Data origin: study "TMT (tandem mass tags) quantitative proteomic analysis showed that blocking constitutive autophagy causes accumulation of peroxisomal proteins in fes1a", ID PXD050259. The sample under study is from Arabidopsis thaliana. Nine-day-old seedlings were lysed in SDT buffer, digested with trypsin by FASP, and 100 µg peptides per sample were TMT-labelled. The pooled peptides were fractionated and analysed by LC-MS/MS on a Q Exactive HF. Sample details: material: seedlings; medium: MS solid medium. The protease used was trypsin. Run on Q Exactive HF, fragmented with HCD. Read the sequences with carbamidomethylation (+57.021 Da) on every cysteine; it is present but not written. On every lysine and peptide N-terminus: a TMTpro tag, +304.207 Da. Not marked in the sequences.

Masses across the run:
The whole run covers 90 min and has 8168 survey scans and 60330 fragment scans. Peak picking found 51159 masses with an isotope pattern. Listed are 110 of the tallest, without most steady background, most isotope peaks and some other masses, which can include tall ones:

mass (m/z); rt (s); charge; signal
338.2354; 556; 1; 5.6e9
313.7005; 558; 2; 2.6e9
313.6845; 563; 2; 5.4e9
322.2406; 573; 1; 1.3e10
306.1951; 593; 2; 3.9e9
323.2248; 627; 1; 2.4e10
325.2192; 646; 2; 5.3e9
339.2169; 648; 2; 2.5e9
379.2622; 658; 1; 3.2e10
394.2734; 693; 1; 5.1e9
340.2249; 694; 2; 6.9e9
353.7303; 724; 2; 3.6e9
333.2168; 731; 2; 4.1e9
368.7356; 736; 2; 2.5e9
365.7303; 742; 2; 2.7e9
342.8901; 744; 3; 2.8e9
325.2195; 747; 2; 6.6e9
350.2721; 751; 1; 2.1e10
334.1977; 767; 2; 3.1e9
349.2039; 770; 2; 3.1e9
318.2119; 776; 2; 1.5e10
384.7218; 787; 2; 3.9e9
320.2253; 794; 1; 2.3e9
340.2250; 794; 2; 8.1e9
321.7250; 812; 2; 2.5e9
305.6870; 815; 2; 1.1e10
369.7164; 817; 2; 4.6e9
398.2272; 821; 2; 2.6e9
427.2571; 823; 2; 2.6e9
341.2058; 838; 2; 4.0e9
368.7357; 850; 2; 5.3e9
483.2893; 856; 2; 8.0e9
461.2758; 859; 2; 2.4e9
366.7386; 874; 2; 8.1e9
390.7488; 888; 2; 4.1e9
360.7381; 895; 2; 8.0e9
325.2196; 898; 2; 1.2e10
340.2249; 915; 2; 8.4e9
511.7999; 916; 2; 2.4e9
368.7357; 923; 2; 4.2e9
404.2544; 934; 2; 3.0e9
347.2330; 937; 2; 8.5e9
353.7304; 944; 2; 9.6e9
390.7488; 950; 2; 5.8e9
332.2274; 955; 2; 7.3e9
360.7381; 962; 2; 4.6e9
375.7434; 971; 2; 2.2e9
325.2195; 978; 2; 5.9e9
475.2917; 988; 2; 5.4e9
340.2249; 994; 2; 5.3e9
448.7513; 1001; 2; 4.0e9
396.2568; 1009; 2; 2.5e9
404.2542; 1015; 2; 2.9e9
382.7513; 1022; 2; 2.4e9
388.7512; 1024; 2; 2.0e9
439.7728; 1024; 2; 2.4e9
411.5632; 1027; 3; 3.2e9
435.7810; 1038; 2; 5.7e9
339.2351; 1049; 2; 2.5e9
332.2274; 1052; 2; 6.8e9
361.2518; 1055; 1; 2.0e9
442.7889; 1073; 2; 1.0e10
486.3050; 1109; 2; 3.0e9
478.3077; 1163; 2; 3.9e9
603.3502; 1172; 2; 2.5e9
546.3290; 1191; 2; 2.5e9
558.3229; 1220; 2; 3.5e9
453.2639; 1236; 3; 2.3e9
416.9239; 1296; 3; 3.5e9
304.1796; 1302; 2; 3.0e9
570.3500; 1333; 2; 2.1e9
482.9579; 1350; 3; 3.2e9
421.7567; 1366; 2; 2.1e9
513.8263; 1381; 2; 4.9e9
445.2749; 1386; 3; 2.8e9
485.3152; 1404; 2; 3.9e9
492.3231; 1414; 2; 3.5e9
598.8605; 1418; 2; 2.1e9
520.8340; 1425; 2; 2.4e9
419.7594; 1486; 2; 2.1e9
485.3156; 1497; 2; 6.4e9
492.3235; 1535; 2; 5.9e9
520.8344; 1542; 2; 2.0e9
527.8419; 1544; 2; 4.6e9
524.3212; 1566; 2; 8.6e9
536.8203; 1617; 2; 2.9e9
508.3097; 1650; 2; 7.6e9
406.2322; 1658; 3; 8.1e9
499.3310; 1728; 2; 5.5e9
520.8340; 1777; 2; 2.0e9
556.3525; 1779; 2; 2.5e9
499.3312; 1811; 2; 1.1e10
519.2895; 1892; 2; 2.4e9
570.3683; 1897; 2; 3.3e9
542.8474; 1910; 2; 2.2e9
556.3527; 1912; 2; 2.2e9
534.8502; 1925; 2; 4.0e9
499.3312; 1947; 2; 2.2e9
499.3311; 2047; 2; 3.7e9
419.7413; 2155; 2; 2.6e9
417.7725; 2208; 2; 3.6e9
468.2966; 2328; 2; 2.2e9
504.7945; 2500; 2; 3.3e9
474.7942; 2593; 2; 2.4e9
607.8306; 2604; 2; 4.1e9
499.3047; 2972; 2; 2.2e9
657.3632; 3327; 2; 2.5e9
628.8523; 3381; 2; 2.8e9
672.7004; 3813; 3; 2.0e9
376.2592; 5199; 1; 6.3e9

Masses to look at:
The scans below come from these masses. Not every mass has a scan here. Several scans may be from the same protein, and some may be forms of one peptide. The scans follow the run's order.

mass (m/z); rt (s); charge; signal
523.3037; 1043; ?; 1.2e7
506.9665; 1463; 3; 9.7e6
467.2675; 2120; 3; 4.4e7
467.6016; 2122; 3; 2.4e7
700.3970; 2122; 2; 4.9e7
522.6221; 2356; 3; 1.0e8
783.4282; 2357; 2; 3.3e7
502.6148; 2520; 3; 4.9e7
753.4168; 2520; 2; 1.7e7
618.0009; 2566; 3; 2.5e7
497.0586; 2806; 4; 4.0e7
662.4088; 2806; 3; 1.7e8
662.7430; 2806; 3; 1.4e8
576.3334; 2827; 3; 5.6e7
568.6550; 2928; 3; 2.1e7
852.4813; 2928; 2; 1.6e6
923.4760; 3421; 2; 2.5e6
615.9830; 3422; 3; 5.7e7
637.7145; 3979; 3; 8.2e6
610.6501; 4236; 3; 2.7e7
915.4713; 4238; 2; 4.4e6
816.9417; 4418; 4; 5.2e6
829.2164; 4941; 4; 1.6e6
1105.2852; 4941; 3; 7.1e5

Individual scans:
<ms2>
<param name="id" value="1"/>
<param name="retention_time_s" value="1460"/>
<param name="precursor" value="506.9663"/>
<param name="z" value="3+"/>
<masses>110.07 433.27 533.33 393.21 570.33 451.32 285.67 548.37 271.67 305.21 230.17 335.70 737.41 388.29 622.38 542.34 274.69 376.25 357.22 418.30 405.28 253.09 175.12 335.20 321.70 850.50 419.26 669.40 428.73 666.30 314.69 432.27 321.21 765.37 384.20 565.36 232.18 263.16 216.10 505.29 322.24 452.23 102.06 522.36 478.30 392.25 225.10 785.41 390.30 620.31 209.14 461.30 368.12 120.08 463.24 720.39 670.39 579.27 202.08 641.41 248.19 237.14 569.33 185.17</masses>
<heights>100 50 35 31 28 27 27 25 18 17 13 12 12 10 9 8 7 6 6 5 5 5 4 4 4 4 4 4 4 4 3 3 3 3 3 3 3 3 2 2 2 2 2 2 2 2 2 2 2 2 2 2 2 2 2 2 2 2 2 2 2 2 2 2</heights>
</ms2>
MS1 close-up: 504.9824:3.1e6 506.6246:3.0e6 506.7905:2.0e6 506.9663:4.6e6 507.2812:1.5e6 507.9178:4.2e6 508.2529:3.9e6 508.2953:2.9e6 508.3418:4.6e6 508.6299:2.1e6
Ions assigned:
ion	m/z
y1 +K	451.32
y2 +N	565.36
y3 +G	622.38
y4 +D	737.41
y5 +I	850.50
b1 +Q	433.27
b2 +H	570.33
b2++	285.67
b3 +V	669.40
b3++	335.20
y4-NH3	720.39
a1	405.28
a2	542.34
a3	641.41
int HV-CO	209.14
int HV	237.14
H immonium	110.07
cleaved tag	305.21
Candidates:
  QHVIDGNK (confident)
Source protein: ERBB-3 BINDING PROTEIN 1 (EBP1, Q96327)

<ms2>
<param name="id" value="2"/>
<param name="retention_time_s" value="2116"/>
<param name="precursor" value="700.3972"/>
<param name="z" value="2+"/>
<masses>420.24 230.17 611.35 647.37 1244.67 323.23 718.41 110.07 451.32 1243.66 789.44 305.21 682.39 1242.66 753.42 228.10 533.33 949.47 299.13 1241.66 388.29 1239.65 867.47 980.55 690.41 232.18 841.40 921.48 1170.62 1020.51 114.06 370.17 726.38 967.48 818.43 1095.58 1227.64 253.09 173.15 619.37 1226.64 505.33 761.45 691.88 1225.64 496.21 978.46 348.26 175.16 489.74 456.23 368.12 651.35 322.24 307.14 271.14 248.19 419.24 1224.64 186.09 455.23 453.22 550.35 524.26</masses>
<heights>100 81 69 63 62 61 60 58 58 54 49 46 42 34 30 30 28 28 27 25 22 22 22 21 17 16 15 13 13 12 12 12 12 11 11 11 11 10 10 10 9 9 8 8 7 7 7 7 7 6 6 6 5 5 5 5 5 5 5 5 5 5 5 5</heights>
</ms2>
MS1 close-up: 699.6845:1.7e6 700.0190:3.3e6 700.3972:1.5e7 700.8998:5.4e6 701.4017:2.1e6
Ions assigned:
ion	m/z
y1 +K	451.32
y2 +C	611.35
y3 +A	682.39
y4 +A	753.42
y5 +N	867.47
y6 +L	980.55
b1 +D	420.24
b2 +L	533.33
b3 +N	647.37
b4 +A	718.41
b5 +A	789.44
b6 +C	949.47
a2	505.33
a3	619.37
a4	690.41
a5	761.45
a6	921.48
precursor-NH3++	691.88
int NA	186.09
cleaved tag	305.21
Candidates:
  DLNAACK (confident)
Source protein: Heat shock protein 90-5, chloroplastic (HSP90-5, Q9SIF2)

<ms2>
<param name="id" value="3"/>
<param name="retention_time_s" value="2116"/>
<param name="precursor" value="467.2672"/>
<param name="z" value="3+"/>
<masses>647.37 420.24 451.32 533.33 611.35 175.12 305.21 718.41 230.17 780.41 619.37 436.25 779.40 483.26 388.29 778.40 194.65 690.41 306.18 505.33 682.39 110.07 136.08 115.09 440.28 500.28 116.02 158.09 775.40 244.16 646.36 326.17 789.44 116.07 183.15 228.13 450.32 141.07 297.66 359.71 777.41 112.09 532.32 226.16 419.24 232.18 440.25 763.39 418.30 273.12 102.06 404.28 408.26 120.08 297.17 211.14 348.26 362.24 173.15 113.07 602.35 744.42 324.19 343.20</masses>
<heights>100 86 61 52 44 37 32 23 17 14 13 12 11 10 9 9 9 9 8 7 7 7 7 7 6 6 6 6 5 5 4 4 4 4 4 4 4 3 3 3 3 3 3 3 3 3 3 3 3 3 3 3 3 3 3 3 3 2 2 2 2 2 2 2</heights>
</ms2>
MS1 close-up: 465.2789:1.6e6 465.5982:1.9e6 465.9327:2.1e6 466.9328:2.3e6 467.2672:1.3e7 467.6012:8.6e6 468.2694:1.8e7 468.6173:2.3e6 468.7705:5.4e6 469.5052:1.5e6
Same neutral mass as scan 2, in a different charge state and at about the same time. Shared peaks include that scan's b1, b2, b3, b4, b5, y1, y2 and y3.
Ions assigned:
ion	m/z
y1 +K	451.32
y1++	226.16
y2 +C	611.35
y2++	306.18
y3 +A	682.39
b1 +D	420.24
b2 +L	533.33
b3 +N	647.37
b4 +A	718.41
b5 +A	789.44
y2-NH3++	297.66
a2	505.33
a3	619.37
a4	690.41
int LN	228.13
cleaved tag	305.21
Candidates:
  DLNAACK (confident)
Source protein: Heat shock protein 90-5, chloroplastic (HSP90-5, Q9SIF2)

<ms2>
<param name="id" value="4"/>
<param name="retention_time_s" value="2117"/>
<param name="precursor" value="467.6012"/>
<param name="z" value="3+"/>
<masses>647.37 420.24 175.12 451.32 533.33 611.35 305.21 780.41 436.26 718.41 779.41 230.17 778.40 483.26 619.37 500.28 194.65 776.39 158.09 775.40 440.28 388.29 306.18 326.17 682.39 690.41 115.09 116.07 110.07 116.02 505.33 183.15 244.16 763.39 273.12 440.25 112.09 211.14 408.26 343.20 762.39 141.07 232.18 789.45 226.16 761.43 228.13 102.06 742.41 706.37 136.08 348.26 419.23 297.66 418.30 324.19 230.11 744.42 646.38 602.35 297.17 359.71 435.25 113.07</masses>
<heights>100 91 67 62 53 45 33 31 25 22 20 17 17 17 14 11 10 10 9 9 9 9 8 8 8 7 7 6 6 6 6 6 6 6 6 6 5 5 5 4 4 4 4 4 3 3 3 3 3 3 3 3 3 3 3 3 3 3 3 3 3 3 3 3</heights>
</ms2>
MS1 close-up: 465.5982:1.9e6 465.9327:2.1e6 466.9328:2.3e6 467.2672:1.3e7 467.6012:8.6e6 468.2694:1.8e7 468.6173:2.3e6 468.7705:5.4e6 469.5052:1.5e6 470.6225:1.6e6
Ions assigned:
ion	m/z
y1 +K	451.32
y1++	226.16
y2 +C	611.35
y2++	306.18
y3 +A	682.39
b1 +D	420.24
b2 +L	533.33
b3 +N	647.37
b4 +A	718.41
b5 +A	789.45
y2-NH3++	297.66
a2	505.33
a3	619.37
a4	690.41
int LN	228.13
cleaved tag	305.21
Candidates:
  DLNAACK with an M+1 precursor (confident)
Source protein: Heat shock protein 90-5, chloroplastic (HSP90-5, Q9SIF2)

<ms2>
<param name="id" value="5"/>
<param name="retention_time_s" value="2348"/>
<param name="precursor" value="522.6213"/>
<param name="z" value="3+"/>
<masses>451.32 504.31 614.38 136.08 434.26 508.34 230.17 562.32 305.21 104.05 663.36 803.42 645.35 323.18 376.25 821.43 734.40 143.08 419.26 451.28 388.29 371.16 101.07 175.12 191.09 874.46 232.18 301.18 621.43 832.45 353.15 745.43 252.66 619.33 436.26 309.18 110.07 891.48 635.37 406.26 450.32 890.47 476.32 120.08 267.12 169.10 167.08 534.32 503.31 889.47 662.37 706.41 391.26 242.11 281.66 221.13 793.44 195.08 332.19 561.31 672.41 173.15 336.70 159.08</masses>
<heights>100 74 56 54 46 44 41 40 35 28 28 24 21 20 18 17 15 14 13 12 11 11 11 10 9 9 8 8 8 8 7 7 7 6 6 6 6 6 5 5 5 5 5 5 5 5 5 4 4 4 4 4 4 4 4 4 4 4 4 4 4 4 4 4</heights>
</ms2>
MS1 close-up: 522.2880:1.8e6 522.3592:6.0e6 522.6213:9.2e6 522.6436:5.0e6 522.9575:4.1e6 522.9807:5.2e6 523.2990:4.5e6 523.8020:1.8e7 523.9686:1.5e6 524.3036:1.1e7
Ions assigned:
ion	m/z
y1 +K	451.32
y2 +Y	614.38
y3 +M	745.43
y4 +S	832.45
b1 +E	434.26
b2 +Q	562.32
b3 +T	663.36
b4 +A	734.40
b5 +S	821.43
b3-H2O	645.35
b5-H2O	803.42
a1	406.26
a2	534.32
a3	635.37
a4	706.41
a5	793.44
int AS	159.08
Q immonium	101.07
M immonium	104.05
Y immonium	136.08
cleaved tag	305.21
Candidates:
  EQTASMYK (confident)
Source protein: ERBB-3 BINDING PROTEIN 1 (EBP1, Q96327)

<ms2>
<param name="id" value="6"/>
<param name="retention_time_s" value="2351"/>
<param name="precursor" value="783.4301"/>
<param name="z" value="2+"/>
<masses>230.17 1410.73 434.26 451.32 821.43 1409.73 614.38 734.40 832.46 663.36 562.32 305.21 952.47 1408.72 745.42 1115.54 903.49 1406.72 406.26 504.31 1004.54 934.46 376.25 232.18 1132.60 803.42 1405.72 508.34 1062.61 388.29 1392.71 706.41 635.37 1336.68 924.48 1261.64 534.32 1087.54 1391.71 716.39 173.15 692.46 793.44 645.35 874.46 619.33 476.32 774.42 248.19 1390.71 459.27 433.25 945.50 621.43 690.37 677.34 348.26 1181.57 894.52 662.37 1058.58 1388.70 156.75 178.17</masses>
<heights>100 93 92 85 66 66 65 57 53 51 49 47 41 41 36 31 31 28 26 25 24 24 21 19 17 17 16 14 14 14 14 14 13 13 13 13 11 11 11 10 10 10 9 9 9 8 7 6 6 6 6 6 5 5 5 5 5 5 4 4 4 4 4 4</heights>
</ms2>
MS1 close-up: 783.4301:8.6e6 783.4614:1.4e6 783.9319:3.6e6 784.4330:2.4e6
Same neutral mass as scan 5, at another charge and at about the same time. Recurring here: scan 5's b2, b3, b4, b5, y1, y2, y3 and y4.
Ions assigned:
ion	m/z
y1 +K	451.32
y2 +Y	614.38
y3 +M	745.42
y4 +S	832.46
y5 +A	903.49
y6 +T	1004.54
y7 +Q	1132.60
b1 +E	434.26
b2 +Q	562.32
b3 +T	663.36
b4 +A	734.40
b5 +S	821.43
b6 +M	952.47
b7 +Y	1115.54
b3-H2O	645.35
b4-H2O	716.39
b5-H2O	803.42
b6-H2O	934.46
a1	406.26
a2	534.32
a3	635.37
a4	706.41
a5	793.44
a6	924.48
a7	1087.54
precursor-H2O++	774.42
cleaved tag	305.21
Candidates:
  EQTASMYK (confident)
Source protein: ERBB-3 BINDING PROTEIN 1 (EBP1, Q96327)

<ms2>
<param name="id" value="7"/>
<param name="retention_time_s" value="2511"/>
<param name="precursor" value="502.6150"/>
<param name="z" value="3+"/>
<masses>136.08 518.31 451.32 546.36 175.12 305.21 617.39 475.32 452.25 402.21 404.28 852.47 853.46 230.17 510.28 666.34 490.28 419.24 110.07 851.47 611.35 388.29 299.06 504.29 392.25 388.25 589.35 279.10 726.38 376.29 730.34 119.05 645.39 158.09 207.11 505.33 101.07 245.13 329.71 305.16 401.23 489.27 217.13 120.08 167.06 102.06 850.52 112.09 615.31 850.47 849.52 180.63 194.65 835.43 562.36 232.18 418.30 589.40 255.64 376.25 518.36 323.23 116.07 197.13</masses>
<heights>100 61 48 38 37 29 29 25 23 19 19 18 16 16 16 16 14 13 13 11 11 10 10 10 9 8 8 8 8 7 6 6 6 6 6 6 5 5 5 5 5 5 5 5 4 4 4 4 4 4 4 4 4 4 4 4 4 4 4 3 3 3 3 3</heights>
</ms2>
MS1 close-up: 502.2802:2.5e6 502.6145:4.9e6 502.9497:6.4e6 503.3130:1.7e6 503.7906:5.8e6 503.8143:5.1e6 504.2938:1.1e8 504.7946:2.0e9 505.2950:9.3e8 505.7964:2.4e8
Ions assigned:
ion	m/z
y1 +K	451.32
y2 +C	611.35
y3 +D	726.38
b1 +V	404.28
b2 +A	475.32
b3 +A	546.36
b4 +A	617.39
a1	376.29
a3	518.36
a4	589.40
Y immonium	136.08
cleaved tag	305.21
Candidates:
  VAAAYDCK (confident)
Source protein: ERBB-3 BINDING PROTEIN 1 (EBP1, Q96327)

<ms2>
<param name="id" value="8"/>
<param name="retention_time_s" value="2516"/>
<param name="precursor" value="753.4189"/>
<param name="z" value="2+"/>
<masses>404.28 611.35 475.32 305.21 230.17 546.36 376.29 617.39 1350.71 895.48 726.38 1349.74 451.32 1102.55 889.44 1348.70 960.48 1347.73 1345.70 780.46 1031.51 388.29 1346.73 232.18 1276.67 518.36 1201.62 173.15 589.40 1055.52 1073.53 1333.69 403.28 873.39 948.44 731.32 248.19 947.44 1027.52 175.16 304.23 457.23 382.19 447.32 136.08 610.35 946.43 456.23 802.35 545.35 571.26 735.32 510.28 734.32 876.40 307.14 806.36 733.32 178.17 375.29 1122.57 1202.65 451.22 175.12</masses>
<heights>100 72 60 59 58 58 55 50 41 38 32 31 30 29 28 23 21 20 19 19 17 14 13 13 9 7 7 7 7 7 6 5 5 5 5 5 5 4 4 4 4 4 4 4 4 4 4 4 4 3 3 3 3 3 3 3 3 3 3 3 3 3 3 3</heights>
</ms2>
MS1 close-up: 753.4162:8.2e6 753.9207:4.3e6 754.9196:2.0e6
The same neutral mass as scan 7, in a different charge state and at about the same time. Recurring here: scan 7's b1, b2, b3, b4, y1, y2 and y3.
Ions assigned:
ion	m/z
y1 +K	451.32
y2 +C	611.35
y3 +D	726.38
y4 +Y	889.44
y5 +A	960.48
y6 +A	1031.51
y7 +A	1102.55
b1 +V	404.28
b2 +A	475.32
b3 +A	546.36
b4 +A	617.39
b5 +Y	780.46
b6 +D	895.48
b7 +C	1055.52
a1	376.29
a2	447.32
a3	518.36
a4	589.40
a7	1027.52
Y immonium	136.08
cleaved tag	305.21
Candidates:
  VAAAYDCK (confident)
Source protein: ERBB-3 BINDING PROTEIN 1 (EBP1, Q96327)

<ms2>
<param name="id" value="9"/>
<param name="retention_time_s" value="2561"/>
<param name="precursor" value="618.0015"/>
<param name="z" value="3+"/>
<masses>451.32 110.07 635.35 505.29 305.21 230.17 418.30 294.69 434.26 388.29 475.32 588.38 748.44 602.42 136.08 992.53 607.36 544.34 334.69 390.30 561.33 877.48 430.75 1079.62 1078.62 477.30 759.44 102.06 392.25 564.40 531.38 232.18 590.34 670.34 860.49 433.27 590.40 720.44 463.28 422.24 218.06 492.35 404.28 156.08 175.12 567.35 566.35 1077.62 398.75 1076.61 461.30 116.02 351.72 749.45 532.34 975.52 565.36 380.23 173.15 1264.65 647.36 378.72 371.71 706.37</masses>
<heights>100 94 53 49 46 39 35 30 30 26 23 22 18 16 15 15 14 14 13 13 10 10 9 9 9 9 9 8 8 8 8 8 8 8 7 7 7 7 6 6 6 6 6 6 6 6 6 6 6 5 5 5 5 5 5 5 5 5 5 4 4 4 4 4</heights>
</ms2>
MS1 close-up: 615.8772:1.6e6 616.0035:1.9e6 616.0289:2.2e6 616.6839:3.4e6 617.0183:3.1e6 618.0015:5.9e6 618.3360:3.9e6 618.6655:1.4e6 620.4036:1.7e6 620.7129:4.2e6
Ions assigned:
ion	m/z
y1 +K	451.32
y2 +H	588.38
y2++	294.69
y3++ +N	351.72
y4 +G	759.44
y4++	380.23
y5 +T	860.49
y5++	430.75
y6 +D	975.52
b1 +L	418.30
b2 +G	475.32
b3 +C	635.35
b4 +I	748.44
b5 +E	877.48
y4-NH3++	371.71
y5-NH3++	422.24
a1	390.30
a3	607.36
a4	720.44
int GC	218.06
E immonium	102.06
H immonium	110.07
cleaved tag	305.21
Candidates:
  LGCIEDTGNHK (confident)
Source protein: Heat shock protein 90-5, chloroplastic (HSP90-5, Q9SIF2)

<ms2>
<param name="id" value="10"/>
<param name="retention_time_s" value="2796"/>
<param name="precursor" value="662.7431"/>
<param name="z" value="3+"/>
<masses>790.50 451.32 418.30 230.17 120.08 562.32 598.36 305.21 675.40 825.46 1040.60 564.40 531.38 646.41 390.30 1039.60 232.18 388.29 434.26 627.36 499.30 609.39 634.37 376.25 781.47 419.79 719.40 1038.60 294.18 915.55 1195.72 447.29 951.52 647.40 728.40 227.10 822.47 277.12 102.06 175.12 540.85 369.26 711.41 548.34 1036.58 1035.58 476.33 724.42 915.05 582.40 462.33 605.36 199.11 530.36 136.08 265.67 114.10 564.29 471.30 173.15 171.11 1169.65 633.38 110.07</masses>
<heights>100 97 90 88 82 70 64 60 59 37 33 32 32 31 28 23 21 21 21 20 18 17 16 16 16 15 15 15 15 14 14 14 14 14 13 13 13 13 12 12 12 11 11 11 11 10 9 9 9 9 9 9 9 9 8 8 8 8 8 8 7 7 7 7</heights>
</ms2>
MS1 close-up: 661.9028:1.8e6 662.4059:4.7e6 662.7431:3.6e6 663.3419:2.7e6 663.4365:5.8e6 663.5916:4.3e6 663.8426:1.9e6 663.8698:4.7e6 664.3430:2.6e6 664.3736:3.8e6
Ions assigned:
ion	m/z
y1 +K	451.32
y2 +I	564.40
y4 +PE	790.50
b1++ +K	369.26
b2++ +T	419.79
b3++ +I	476.33
b4++ +E	540.85
b5 +D	1195.72
b5++	598.36
b7++ +PE	711.41
E immonium	102.06
cleaved tag	305.21
Candidates:
  KTIEDPEIK with an M+1 precursor (confident)
Source protein: ERBB-3 BINDING PROTEIN 1 (EBP1, Q96327)

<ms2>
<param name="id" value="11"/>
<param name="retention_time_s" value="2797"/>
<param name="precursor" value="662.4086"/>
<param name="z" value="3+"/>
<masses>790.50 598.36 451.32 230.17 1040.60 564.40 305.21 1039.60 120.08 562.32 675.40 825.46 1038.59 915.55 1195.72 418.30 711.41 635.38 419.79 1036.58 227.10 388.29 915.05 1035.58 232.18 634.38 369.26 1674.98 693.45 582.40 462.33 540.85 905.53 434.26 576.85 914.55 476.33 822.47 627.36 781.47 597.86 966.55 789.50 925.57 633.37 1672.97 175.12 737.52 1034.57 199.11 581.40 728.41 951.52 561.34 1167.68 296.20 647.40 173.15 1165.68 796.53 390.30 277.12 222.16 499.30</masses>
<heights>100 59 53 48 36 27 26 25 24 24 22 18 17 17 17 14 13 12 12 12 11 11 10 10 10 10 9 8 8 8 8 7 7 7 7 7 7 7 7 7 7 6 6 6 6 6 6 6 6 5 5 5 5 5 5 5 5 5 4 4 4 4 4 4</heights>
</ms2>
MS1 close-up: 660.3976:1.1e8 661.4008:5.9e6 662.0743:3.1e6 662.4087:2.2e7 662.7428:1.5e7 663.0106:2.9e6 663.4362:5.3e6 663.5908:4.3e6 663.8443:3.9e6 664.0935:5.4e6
Ions assigned:
ion	m/z
y1 +K	451.32
y2 +I	564.40
y3 +E	693.45
y4 +P	790.50
y5 +D	905.53
y6 +E	1034.57
b1 +K	737.52
b1++	369.26
b2++ +T	419.79
b3++ +I	476.33
b4++ +E	540.85
b5 +D	1195.72
b5++	598.36
b7++ +PE	711.41
cleaved tag	305.21
Candidates:
  KTIEDPEIK (confident)
Source protein: ERBB-3 BINDING PROTEIN 1 (EBP1, Q96327)

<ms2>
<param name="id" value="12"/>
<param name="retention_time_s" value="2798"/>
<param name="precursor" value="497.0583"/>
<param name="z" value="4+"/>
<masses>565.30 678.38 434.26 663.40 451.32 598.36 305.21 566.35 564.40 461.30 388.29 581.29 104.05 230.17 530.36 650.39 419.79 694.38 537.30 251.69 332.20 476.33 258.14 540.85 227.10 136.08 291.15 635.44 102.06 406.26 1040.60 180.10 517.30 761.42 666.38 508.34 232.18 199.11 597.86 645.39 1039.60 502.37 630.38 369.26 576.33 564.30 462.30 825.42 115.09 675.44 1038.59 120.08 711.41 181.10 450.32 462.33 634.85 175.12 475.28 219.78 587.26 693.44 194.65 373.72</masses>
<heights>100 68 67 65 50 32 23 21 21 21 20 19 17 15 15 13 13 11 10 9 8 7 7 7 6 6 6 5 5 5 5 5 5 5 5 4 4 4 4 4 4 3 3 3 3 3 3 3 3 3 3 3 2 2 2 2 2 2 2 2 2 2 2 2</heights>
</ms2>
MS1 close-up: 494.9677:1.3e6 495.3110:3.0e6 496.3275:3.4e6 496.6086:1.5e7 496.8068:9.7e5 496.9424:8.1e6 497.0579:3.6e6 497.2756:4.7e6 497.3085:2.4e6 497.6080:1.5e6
Same neutral mass as scan 11, in a different charge state and at about the same time. The peaks in common include scan 11's b2++, b3++, b4++, b5++, b7++, y1, y2 and y3.
Ions assigned:
ion	m/z
y1 +K	451.32
y2 +I	564.40
y3 +E	693.44
b1++ +K	369.26
b2++ +T	419.79
b3++ +I	476.33
b4++ +E	540.85
b5++ +D	598.36
b7++ +PE	711.41
y3-H2O	675.44
E immonium	102.06
cleaved tag	305.21
Candidates:
  KTIEDPEIK (confident)
Source protein: ERBB-3 BINDING PROTEIN 1 (EBP1, Q96327)

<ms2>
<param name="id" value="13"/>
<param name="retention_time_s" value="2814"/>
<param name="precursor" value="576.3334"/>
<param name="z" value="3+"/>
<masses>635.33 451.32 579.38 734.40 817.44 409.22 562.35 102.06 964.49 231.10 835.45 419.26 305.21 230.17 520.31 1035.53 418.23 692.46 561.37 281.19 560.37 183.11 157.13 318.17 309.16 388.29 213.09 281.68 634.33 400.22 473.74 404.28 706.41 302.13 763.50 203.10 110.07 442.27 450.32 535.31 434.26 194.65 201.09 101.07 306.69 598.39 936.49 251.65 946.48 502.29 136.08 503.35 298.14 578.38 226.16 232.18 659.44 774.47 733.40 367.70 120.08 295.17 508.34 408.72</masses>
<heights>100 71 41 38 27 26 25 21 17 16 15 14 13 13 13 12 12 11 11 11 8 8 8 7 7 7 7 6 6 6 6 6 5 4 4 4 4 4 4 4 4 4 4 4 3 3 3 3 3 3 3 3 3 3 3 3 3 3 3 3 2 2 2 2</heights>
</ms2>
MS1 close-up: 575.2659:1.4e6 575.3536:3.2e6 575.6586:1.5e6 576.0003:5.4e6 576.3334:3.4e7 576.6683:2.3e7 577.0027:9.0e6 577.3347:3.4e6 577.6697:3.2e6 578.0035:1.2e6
Ions assigned:
ion	m/z
y1 +K	451.32
y1++	226.16
y2 +Q	579.38
y3 +I	692.46
y4 +A	763.50
b1 +N	419.26
b2 +T	520.31
b3 +D	635.33
b4 +V	734.40
b5 +T	835.45
b6 +E	964.49
b7 +A	1035.53
y2-H2O	561.37
y2-NH3	562.35
y2-NH3++	281.68
b2-H2O	502.29
b5-H2O	817.44
b6-H2O	946.48
a4	706.41
a6	936.49
int EA	201.09
int TE-CO	203.10
int TE-H2O	213.09
int TE	231.10
int TEA	302.13
Q immonium	101.07
E immonium	102.06
cleaved tag	305.21
Candidates:
  NTDVTEAIQK (confident)
Source protein: ERBB-3 BINDING PROTEIN 1 (EBP1, Q96327)

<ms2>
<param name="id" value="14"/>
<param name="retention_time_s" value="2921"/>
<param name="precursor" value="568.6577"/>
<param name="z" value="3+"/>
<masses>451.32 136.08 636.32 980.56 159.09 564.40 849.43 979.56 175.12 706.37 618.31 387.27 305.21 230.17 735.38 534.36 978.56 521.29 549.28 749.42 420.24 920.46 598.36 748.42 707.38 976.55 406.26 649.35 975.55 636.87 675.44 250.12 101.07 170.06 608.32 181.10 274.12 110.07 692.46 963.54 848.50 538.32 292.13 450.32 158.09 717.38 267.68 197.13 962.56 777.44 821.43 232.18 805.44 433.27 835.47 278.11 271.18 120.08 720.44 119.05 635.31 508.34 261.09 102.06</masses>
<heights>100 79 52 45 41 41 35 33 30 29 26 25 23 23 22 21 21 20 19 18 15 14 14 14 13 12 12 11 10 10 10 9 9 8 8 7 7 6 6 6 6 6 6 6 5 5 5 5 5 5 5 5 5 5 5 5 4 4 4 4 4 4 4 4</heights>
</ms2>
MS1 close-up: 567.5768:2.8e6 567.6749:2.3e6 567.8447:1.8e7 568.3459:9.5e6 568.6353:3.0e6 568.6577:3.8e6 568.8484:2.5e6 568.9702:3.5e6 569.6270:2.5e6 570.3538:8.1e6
Ions assigned:
ion	m/z
y1 +K	451.32
y2 +L	564.40
y3 +Q	692.46
b1 +D	420.24
b2 +E	549.28
b3 +S	636.32
b4 +V	735.38
b5 +N	849.43
y3-NH3	675.44
b3-H2O	618.31
b4-H2O	717.38
a2	521.29
a3	608.32
a5	821.43
int NY-CO	250.12
int NY	278.11
int YQ	292.13
Q immonium	101.07
E immonium	102.06
Y immonium	136.08
cleaved tag	305.21
Candidates:
  DESVNYQLK (fairly confident)
Source protein: ERBB-3 BINDING PROTEIN 1 (EBP1, Q96327)

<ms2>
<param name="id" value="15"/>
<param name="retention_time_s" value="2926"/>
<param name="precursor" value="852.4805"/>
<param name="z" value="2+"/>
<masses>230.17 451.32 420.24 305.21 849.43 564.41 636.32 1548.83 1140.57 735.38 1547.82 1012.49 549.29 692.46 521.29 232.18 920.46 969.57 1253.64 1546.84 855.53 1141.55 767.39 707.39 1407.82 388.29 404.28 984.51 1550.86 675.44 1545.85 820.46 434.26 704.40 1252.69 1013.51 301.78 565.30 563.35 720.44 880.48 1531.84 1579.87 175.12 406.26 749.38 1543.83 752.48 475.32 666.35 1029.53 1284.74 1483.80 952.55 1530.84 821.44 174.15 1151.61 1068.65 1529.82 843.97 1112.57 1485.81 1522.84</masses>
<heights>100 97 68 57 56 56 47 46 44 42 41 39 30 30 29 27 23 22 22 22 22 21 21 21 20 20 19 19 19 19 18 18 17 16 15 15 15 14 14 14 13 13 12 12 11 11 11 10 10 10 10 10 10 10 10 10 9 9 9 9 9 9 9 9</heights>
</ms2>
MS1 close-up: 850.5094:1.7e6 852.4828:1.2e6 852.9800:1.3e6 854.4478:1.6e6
Same neutral mass as scan 14, at another charge and at about the same time. The peaks in common include scan 14's b1, b2, b3, b4, b5, y1, y2 and y3.
Ions assigned:
ion	m/z
y1 +K	451.32
y2 +L	564.41
y3 +Q	692.46
y4 +Y	855.53
y5 +N	969.57
b1 +D	420.24
b2 +E	549.29
b3 +S	636.32
b4 +V	735.38
b5 +N	849.43
b6 +Y	1012.49
b8 +QL	1253.64
y3-NH3	675.44
y5-NH3	952.55
a2	521.29
a4	707.39
precursor-NH3++	843.97
cleaved tag	305.21
Candidates:
  DESVNYQLK (confident)
Source protein: ERBB-3 BINDING PROTEIN 1 (EBP1, Q96327)

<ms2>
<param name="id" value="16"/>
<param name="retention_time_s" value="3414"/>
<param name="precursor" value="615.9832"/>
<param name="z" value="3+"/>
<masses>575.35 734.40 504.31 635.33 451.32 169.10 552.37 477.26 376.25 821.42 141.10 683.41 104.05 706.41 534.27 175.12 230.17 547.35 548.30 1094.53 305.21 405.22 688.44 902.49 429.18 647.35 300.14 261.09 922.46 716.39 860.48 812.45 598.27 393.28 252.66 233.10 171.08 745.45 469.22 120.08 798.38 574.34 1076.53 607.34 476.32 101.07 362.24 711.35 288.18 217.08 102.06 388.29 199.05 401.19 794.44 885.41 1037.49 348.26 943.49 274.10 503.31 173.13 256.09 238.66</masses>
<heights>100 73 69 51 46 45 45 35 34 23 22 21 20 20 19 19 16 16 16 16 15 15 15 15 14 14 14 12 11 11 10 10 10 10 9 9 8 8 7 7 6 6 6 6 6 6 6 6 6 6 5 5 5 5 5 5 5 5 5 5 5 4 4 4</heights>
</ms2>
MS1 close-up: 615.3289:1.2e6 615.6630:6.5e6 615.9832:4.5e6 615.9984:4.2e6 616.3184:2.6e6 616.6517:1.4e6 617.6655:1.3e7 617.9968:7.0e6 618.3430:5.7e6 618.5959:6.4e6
Ions assigned:
ion	m/z
y1 +R	175.12
y3 +FM(+15.99)	469.22
y4 +E	598.27
y5 +L	711.35
y6 +S	798.38
y7 +S	885.41
b1 +A	376.25
b2 +Q	504.31
b3 +A	575.35
b4 +L	688.44
b5 +G	745.45
b6 +D	860.48
y3-CH4SO	405.22
y4-CH4SO	534.27
y5-CH4SO	647.35
y7-CH4SO	821.42
y8-CH4SO	922.46
y9-CH4SO	1037.49
a1	348.26
a2	476.32
a3	547.35
int GDT-H2O	256.09
int GDT	274.10
Q immonium	101.07
E immonium	102.06
M immonium	104.05
F immonium	120.08
cleaved tag	305.21
Candidates:
  AQALGDTSSLEFM(+15.99)R (confident)
Source protein: Heat shock protein 90-5, chloroplastic (HSP90-5, Q9SIF2)

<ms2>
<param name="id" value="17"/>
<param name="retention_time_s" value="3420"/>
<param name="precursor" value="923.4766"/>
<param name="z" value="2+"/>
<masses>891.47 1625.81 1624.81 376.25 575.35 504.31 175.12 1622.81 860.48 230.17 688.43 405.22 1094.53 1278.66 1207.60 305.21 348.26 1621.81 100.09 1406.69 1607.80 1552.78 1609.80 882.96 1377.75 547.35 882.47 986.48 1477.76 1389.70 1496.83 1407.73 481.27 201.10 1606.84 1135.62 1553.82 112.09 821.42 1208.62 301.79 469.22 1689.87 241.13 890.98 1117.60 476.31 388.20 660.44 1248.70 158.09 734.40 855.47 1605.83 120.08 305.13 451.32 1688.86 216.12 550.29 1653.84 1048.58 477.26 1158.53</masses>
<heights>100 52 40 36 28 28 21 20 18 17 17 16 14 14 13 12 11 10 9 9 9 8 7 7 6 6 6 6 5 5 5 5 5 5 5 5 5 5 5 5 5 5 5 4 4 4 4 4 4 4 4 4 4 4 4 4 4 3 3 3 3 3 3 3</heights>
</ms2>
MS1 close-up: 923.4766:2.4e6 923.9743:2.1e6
The same neutral mass as scan 16, in a different charge state and at about the same time. Recurring here: scan 16's b1, b2, b3, b4, b6, y1 and y3.
Ions assigned:
ion	m/z
y1 +R	175.12
y3 +FM(+15.99)	469.22
b1 +A	376.25
b2 +Q	504.31
b3 +A	575.35
b4 +L	688.43
b6 +GD	860.48
y1-NH3	158.09
y2-NH3	305.13
y3-CH4SO	405.22
y11-CH4SO	1207.60
y13-CH4SO	1406.69
a1	348.26
a2	476.31
a3	547.35
a4	660.44
precursor-CH4SO++	891.47
R-NH3 immonium	112.09
F immonium	120.08
cleaved tag	305.21
Candidates:
  AQALGDTSSLEFM(+15.99)R (fairly confident)
Source protein: Heat shock protein 90-5, chloroplastic (HSP90-5, Q9SIF2)

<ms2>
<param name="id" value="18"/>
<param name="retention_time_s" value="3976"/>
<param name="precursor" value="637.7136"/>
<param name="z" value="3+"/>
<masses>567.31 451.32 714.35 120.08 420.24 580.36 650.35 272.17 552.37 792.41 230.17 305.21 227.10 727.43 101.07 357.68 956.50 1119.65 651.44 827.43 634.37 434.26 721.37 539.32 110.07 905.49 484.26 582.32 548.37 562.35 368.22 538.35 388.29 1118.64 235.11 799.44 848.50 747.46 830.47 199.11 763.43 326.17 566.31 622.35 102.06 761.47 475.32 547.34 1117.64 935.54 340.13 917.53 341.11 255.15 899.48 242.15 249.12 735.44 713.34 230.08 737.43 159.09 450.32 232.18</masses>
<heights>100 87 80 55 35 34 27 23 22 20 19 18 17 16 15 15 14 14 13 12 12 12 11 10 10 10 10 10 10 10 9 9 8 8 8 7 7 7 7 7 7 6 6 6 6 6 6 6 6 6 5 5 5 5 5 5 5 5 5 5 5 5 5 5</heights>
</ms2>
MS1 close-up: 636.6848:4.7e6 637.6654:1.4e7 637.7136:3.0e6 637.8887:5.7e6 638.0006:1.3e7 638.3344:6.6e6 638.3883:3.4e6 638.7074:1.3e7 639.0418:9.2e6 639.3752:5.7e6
Ions assigned:
ion	m/z
y1 +K	451.32
y2 +T	552.37
y3 +V	651.44
b1 +E	434.26
b2 +L	547.34
b3 +S	634.37
b4 +L	747.46
b5 +T	848.50
b6 +S	935.54
b6-H2O	917.53
E immonium	102.06
cleaved tag	305.21
Candidates:
  ELSLTSPEVVTK (confident)
Source protein: ERBB-3 BINDING PROTEIN 1 (EBP1, Q96327)

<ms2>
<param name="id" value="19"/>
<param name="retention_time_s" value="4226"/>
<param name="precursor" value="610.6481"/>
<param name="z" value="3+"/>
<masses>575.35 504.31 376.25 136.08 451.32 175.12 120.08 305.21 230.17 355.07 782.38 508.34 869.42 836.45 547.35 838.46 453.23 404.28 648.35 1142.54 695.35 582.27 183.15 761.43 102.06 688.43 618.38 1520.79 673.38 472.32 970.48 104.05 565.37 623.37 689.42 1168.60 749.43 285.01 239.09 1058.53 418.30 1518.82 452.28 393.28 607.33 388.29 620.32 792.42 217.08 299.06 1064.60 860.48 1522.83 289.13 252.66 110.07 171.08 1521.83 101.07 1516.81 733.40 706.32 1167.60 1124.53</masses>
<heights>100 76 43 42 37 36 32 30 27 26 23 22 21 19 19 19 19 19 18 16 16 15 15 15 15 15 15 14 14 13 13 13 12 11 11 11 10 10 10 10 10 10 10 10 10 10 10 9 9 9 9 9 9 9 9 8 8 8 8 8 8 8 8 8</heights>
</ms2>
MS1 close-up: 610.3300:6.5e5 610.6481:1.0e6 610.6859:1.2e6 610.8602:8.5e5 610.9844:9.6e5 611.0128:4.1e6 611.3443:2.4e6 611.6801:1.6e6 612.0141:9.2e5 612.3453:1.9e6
Compared with scan 16, the neutral mass is about 16.01 Da lighter. Recurring here: scan 16's b1, b2, b3, b4, b6 and y1. Moved by the same mass: scan 16's y3 to 453.23, y4 to 582.27, y5 to 695.35, y6 to 782.38, y7 to 869.42.
Ions assigned:
ion	m/z
y1 +R	175.12
y3 +FM	453.23
y4 +E	582.27
y5 +L	695.35
y6 +S	782.38
y7 +S	869.42
b1 +A	376.25
b2 +Q	504.31
b3 +A	575.35
b4 +L	688.43
b6 +GD	860.48
y2-NH3	289.13
a3	547.35
int DT	217.08
Q immonium	101.07
E immonium	102.06
M immonium	104.05
F immonium	120.08
cleaved tag	305.21
Candidates:
  AQALGDTSSLEFMR (fairly confident)
Source protein: Heat shock protein 90-5, chloroplastic (HSP90-5, Q9SIF2)

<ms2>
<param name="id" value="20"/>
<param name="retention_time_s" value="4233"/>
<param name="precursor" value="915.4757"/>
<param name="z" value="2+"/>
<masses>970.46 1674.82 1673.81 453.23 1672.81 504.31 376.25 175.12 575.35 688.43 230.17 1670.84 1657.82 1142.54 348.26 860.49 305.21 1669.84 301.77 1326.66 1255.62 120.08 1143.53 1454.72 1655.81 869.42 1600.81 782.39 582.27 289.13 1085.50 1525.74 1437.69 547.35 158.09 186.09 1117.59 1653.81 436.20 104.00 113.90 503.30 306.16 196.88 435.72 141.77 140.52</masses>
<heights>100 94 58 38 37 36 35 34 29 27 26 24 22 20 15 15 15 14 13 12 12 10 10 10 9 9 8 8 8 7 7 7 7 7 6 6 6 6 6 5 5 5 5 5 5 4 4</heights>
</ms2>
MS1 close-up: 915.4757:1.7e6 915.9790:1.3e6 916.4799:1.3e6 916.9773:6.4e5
Same neutral mass as scan 19, in a different charge state and at about the same time. The peaks in common include that scan's b3, b4, b6, y1, y3, y4, y6 and y7.
Ions assigned:
ion	m/z
y1 +R	175.12
y2 +M	306.16
y3 +F	453.23
y4 +E	582.27
y6 +SL	782.39
y7 +S	869.42
y8 +T	970.46
y9 +D	1085.50
y11 +LG	1255.62
y12 +A	1326.66
y13 +Q	1454.72
b1 +A	376.25
b2 +Q	504.31
b3 +A	575.35
b4 +L	688.43
b6 +GD	860.49
b13	1655.81
y1-NH3	158.09
y2-NH3	289.13
y3-NH3	436.20
y13-NH3	1437.69
b9-H2O	1117.59
a1	348.26
a3	547.35
F immonium	120.08
cleaved tag	305.21
Candidates:
  AQALGDTSSLEFMR (confident)
Source protein: Heat shock protein 90-5, chloroplastic (HSP90-5, Q9SIF2)

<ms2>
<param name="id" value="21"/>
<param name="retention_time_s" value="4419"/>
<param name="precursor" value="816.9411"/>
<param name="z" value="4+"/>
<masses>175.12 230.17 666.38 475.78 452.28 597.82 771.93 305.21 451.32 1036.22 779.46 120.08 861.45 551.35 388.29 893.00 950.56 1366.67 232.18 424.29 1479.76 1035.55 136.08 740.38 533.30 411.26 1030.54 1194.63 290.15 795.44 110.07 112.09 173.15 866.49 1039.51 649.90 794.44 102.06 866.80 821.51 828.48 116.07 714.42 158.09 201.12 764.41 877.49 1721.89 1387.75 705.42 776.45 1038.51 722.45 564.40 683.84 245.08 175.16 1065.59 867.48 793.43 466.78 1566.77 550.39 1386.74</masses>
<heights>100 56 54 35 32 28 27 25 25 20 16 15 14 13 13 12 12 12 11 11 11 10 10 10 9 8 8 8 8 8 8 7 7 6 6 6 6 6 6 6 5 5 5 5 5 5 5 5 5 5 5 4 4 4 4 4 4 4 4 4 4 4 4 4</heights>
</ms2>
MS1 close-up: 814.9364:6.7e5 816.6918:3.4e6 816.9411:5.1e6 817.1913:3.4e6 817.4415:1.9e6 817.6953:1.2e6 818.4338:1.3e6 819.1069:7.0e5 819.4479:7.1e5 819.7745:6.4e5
Ions assigned:
ion	m/z
y1 +R	175.12
y2 +D	290.15
y3 +K	722.45
y4 +V	821.51
y4++	411.26
y5 +E	950.56
y5++	475.78
y6 +D	1065.59
y6++	533.30
y7 +E	1194.63
y7++	597.82
y9 +GD	1366.67
y9++	683.84
y10 +L	1479.76
y10++	740.38
y12 +LE	1721.89
y12++	861.45
y17+++	866.80
b1 +F	452.28
b2 +V	551.35
b3 +D	666.38
b4 +I	779.46
b5 +S	866.49
b6++ +K	649.90
b7++ +E	714.42
b8++ +D	771.93
b9++ +L	828.48
b10++ +E	893.00
b19+++	1030.54
y1-NH3	158.09
y3-NH3	705.42
y5-H2O++	466.78
a1	424.29
int IS	201.12
int ED	245.08
int SKED	764.41
int DEVK	776.45
E immonium	102.06
R-NH3 immonium	112.09
F immonium	120.08
cleaved tag	305.21
Candidates:
  FVDISKEDLELGDEDEVKDR with an M+1 precursor (confident)
Source protein: Heat shock protein 90-5, chloroplastic (HSP90-5, Q9SIF2)

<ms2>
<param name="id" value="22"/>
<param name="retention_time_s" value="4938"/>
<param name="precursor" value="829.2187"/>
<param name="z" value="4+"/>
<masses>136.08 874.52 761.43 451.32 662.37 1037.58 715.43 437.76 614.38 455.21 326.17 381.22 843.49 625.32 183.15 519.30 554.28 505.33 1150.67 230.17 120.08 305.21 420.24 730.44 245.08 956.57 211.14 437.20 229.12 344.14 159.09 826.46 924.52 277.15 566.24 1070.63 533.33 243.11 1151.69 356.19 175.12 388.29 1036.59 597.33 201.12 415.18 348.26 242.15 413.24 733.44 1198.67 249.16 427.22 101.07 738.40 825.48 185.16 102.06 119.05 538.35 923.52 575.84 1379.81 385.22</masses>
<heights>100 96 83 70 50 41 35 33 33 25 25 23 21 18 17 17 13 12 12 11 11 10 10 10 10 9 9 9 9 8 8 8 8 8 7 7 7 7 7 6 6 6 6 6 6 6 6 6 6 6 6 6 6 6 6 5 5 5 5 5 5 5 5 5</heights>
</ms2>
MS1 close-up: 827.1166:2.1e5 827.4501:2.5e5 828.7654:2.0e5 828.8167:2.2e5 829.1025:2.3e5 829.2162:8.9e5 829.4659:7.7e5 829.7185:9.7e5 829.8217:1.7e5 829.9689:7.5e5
Ions assigned:
ion	m/z
y1 +K	451.32
y2 +Y	614.38
y3 +T	715.43
y4 +Q	843.49
y5 +L	956.57
y7 +QN	1198.67
b1 +D	420.24
b2 +I	533.33
b3 +E	662.37
b4 +V	761.43
b5 +L	874.52
b6 +Y	1037.58
b7 +L	1150.67
y4-H2O	825.48
y4-NH3	826.46
y4-H2O++	413.24
a2	505.33
a4	733.44
int PI-CO	183.15
int EV-CO	201.12
int PI	211.14
int EV	229.12
int IQ	242.15
int QN	243.11
int DE	245.08
int LY-CO	249.16
int LY	277.15
int VEP	326.17
int DEV	344.14
int IQN	356.19
int DEVA	415.18
int EPID	455.21
int PIDEV	554.28
int PIDEVA	625.32
Q immonium	101.07
E immonium	102.06
Y immonium	136.08
cleaved tag	305.21
Candidates:
  DIEVLYLVEPIDEVAIQNLQTYK (confident)
Source protein: Heat shock protein 90-5, chloroplastic (HSP90-5, Q9SIF2)

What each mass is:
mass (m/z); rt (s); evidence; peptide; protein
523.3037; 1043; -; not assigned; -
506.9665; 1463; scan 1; QHVIDGNK; EBP1
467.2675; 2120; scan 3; DLNAACK; HSP90-5
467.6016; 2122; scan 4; DLNAACK with an M+1 precursor; HSP90-5
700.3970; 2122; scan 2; DLNAACK; HSP90-5
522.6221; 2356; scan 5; EQTASMYK; EBP1
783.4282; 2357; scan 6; EQTASMYK; EBP1
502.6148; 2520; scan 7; VAAAYDCK; EBP1
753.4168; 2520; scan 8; VAAAYDCK; EBP1
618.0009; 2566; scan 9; LGCIEDTGNHK; HSP90-5
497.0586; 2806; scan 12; KTIEDPEIK; EBP1
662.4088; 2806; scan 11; KTIEDPEIK; EBP1
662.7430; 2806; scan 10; KTIEDPEIK with an M+1 precursor; EBP1
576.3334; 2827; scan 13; NTDVTEAIQK; EBP1
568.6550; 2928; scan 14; DESVNYQLK; EBP1
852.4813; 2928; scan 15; DESVNYQLK; EBP1
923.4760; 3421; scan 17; AQALGDTSSLEFM(+15.99)R; HSP90-5
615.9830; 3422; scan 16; AQALGDTSSLEFM(+15.99)R; HSP90-5
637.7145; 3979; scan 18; ELSLTSPEVVTK; EBP1
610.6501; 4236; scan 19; AQALGDTSSLEFMR; HSP90-5
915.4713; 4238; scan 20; AQALGDTSSLEFMR; HSP90-5
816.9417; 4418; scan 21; FVDISKEDLELGDEDEVKDR with an M+1 precursor; HSP90-5
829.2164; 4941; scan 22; DIEVLYLVEPIDEVAIQNLQTYK; HSP90-5
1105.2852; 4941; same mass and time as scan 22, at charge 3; DIEVLYLVEPIDEVAIQNLQTYK; HSP90-5

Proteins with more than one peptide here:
- Scans 1, 5, 6, 7, 8, 10, 11, 12, 13, 14, 15 and 18: 7 peptides of ERBB-3 BINDING PROTEIN 1 (EBP1, Q96327). These scans cover residues 11-22, 60-67, 162-179, 191-198, 248-256 and 341-349 of its 392 residues.
- Scans 2, 3, 4, 9, 16, 17, 19, 20, 21 and 22: 5 peptides of Heat shock protein 90-5, chloroplastic (HSP90-5, Q9SIF2). These scans cover residues 490-500, 558-580, 584-603, 657-670 and 686-692 of its 780 residues.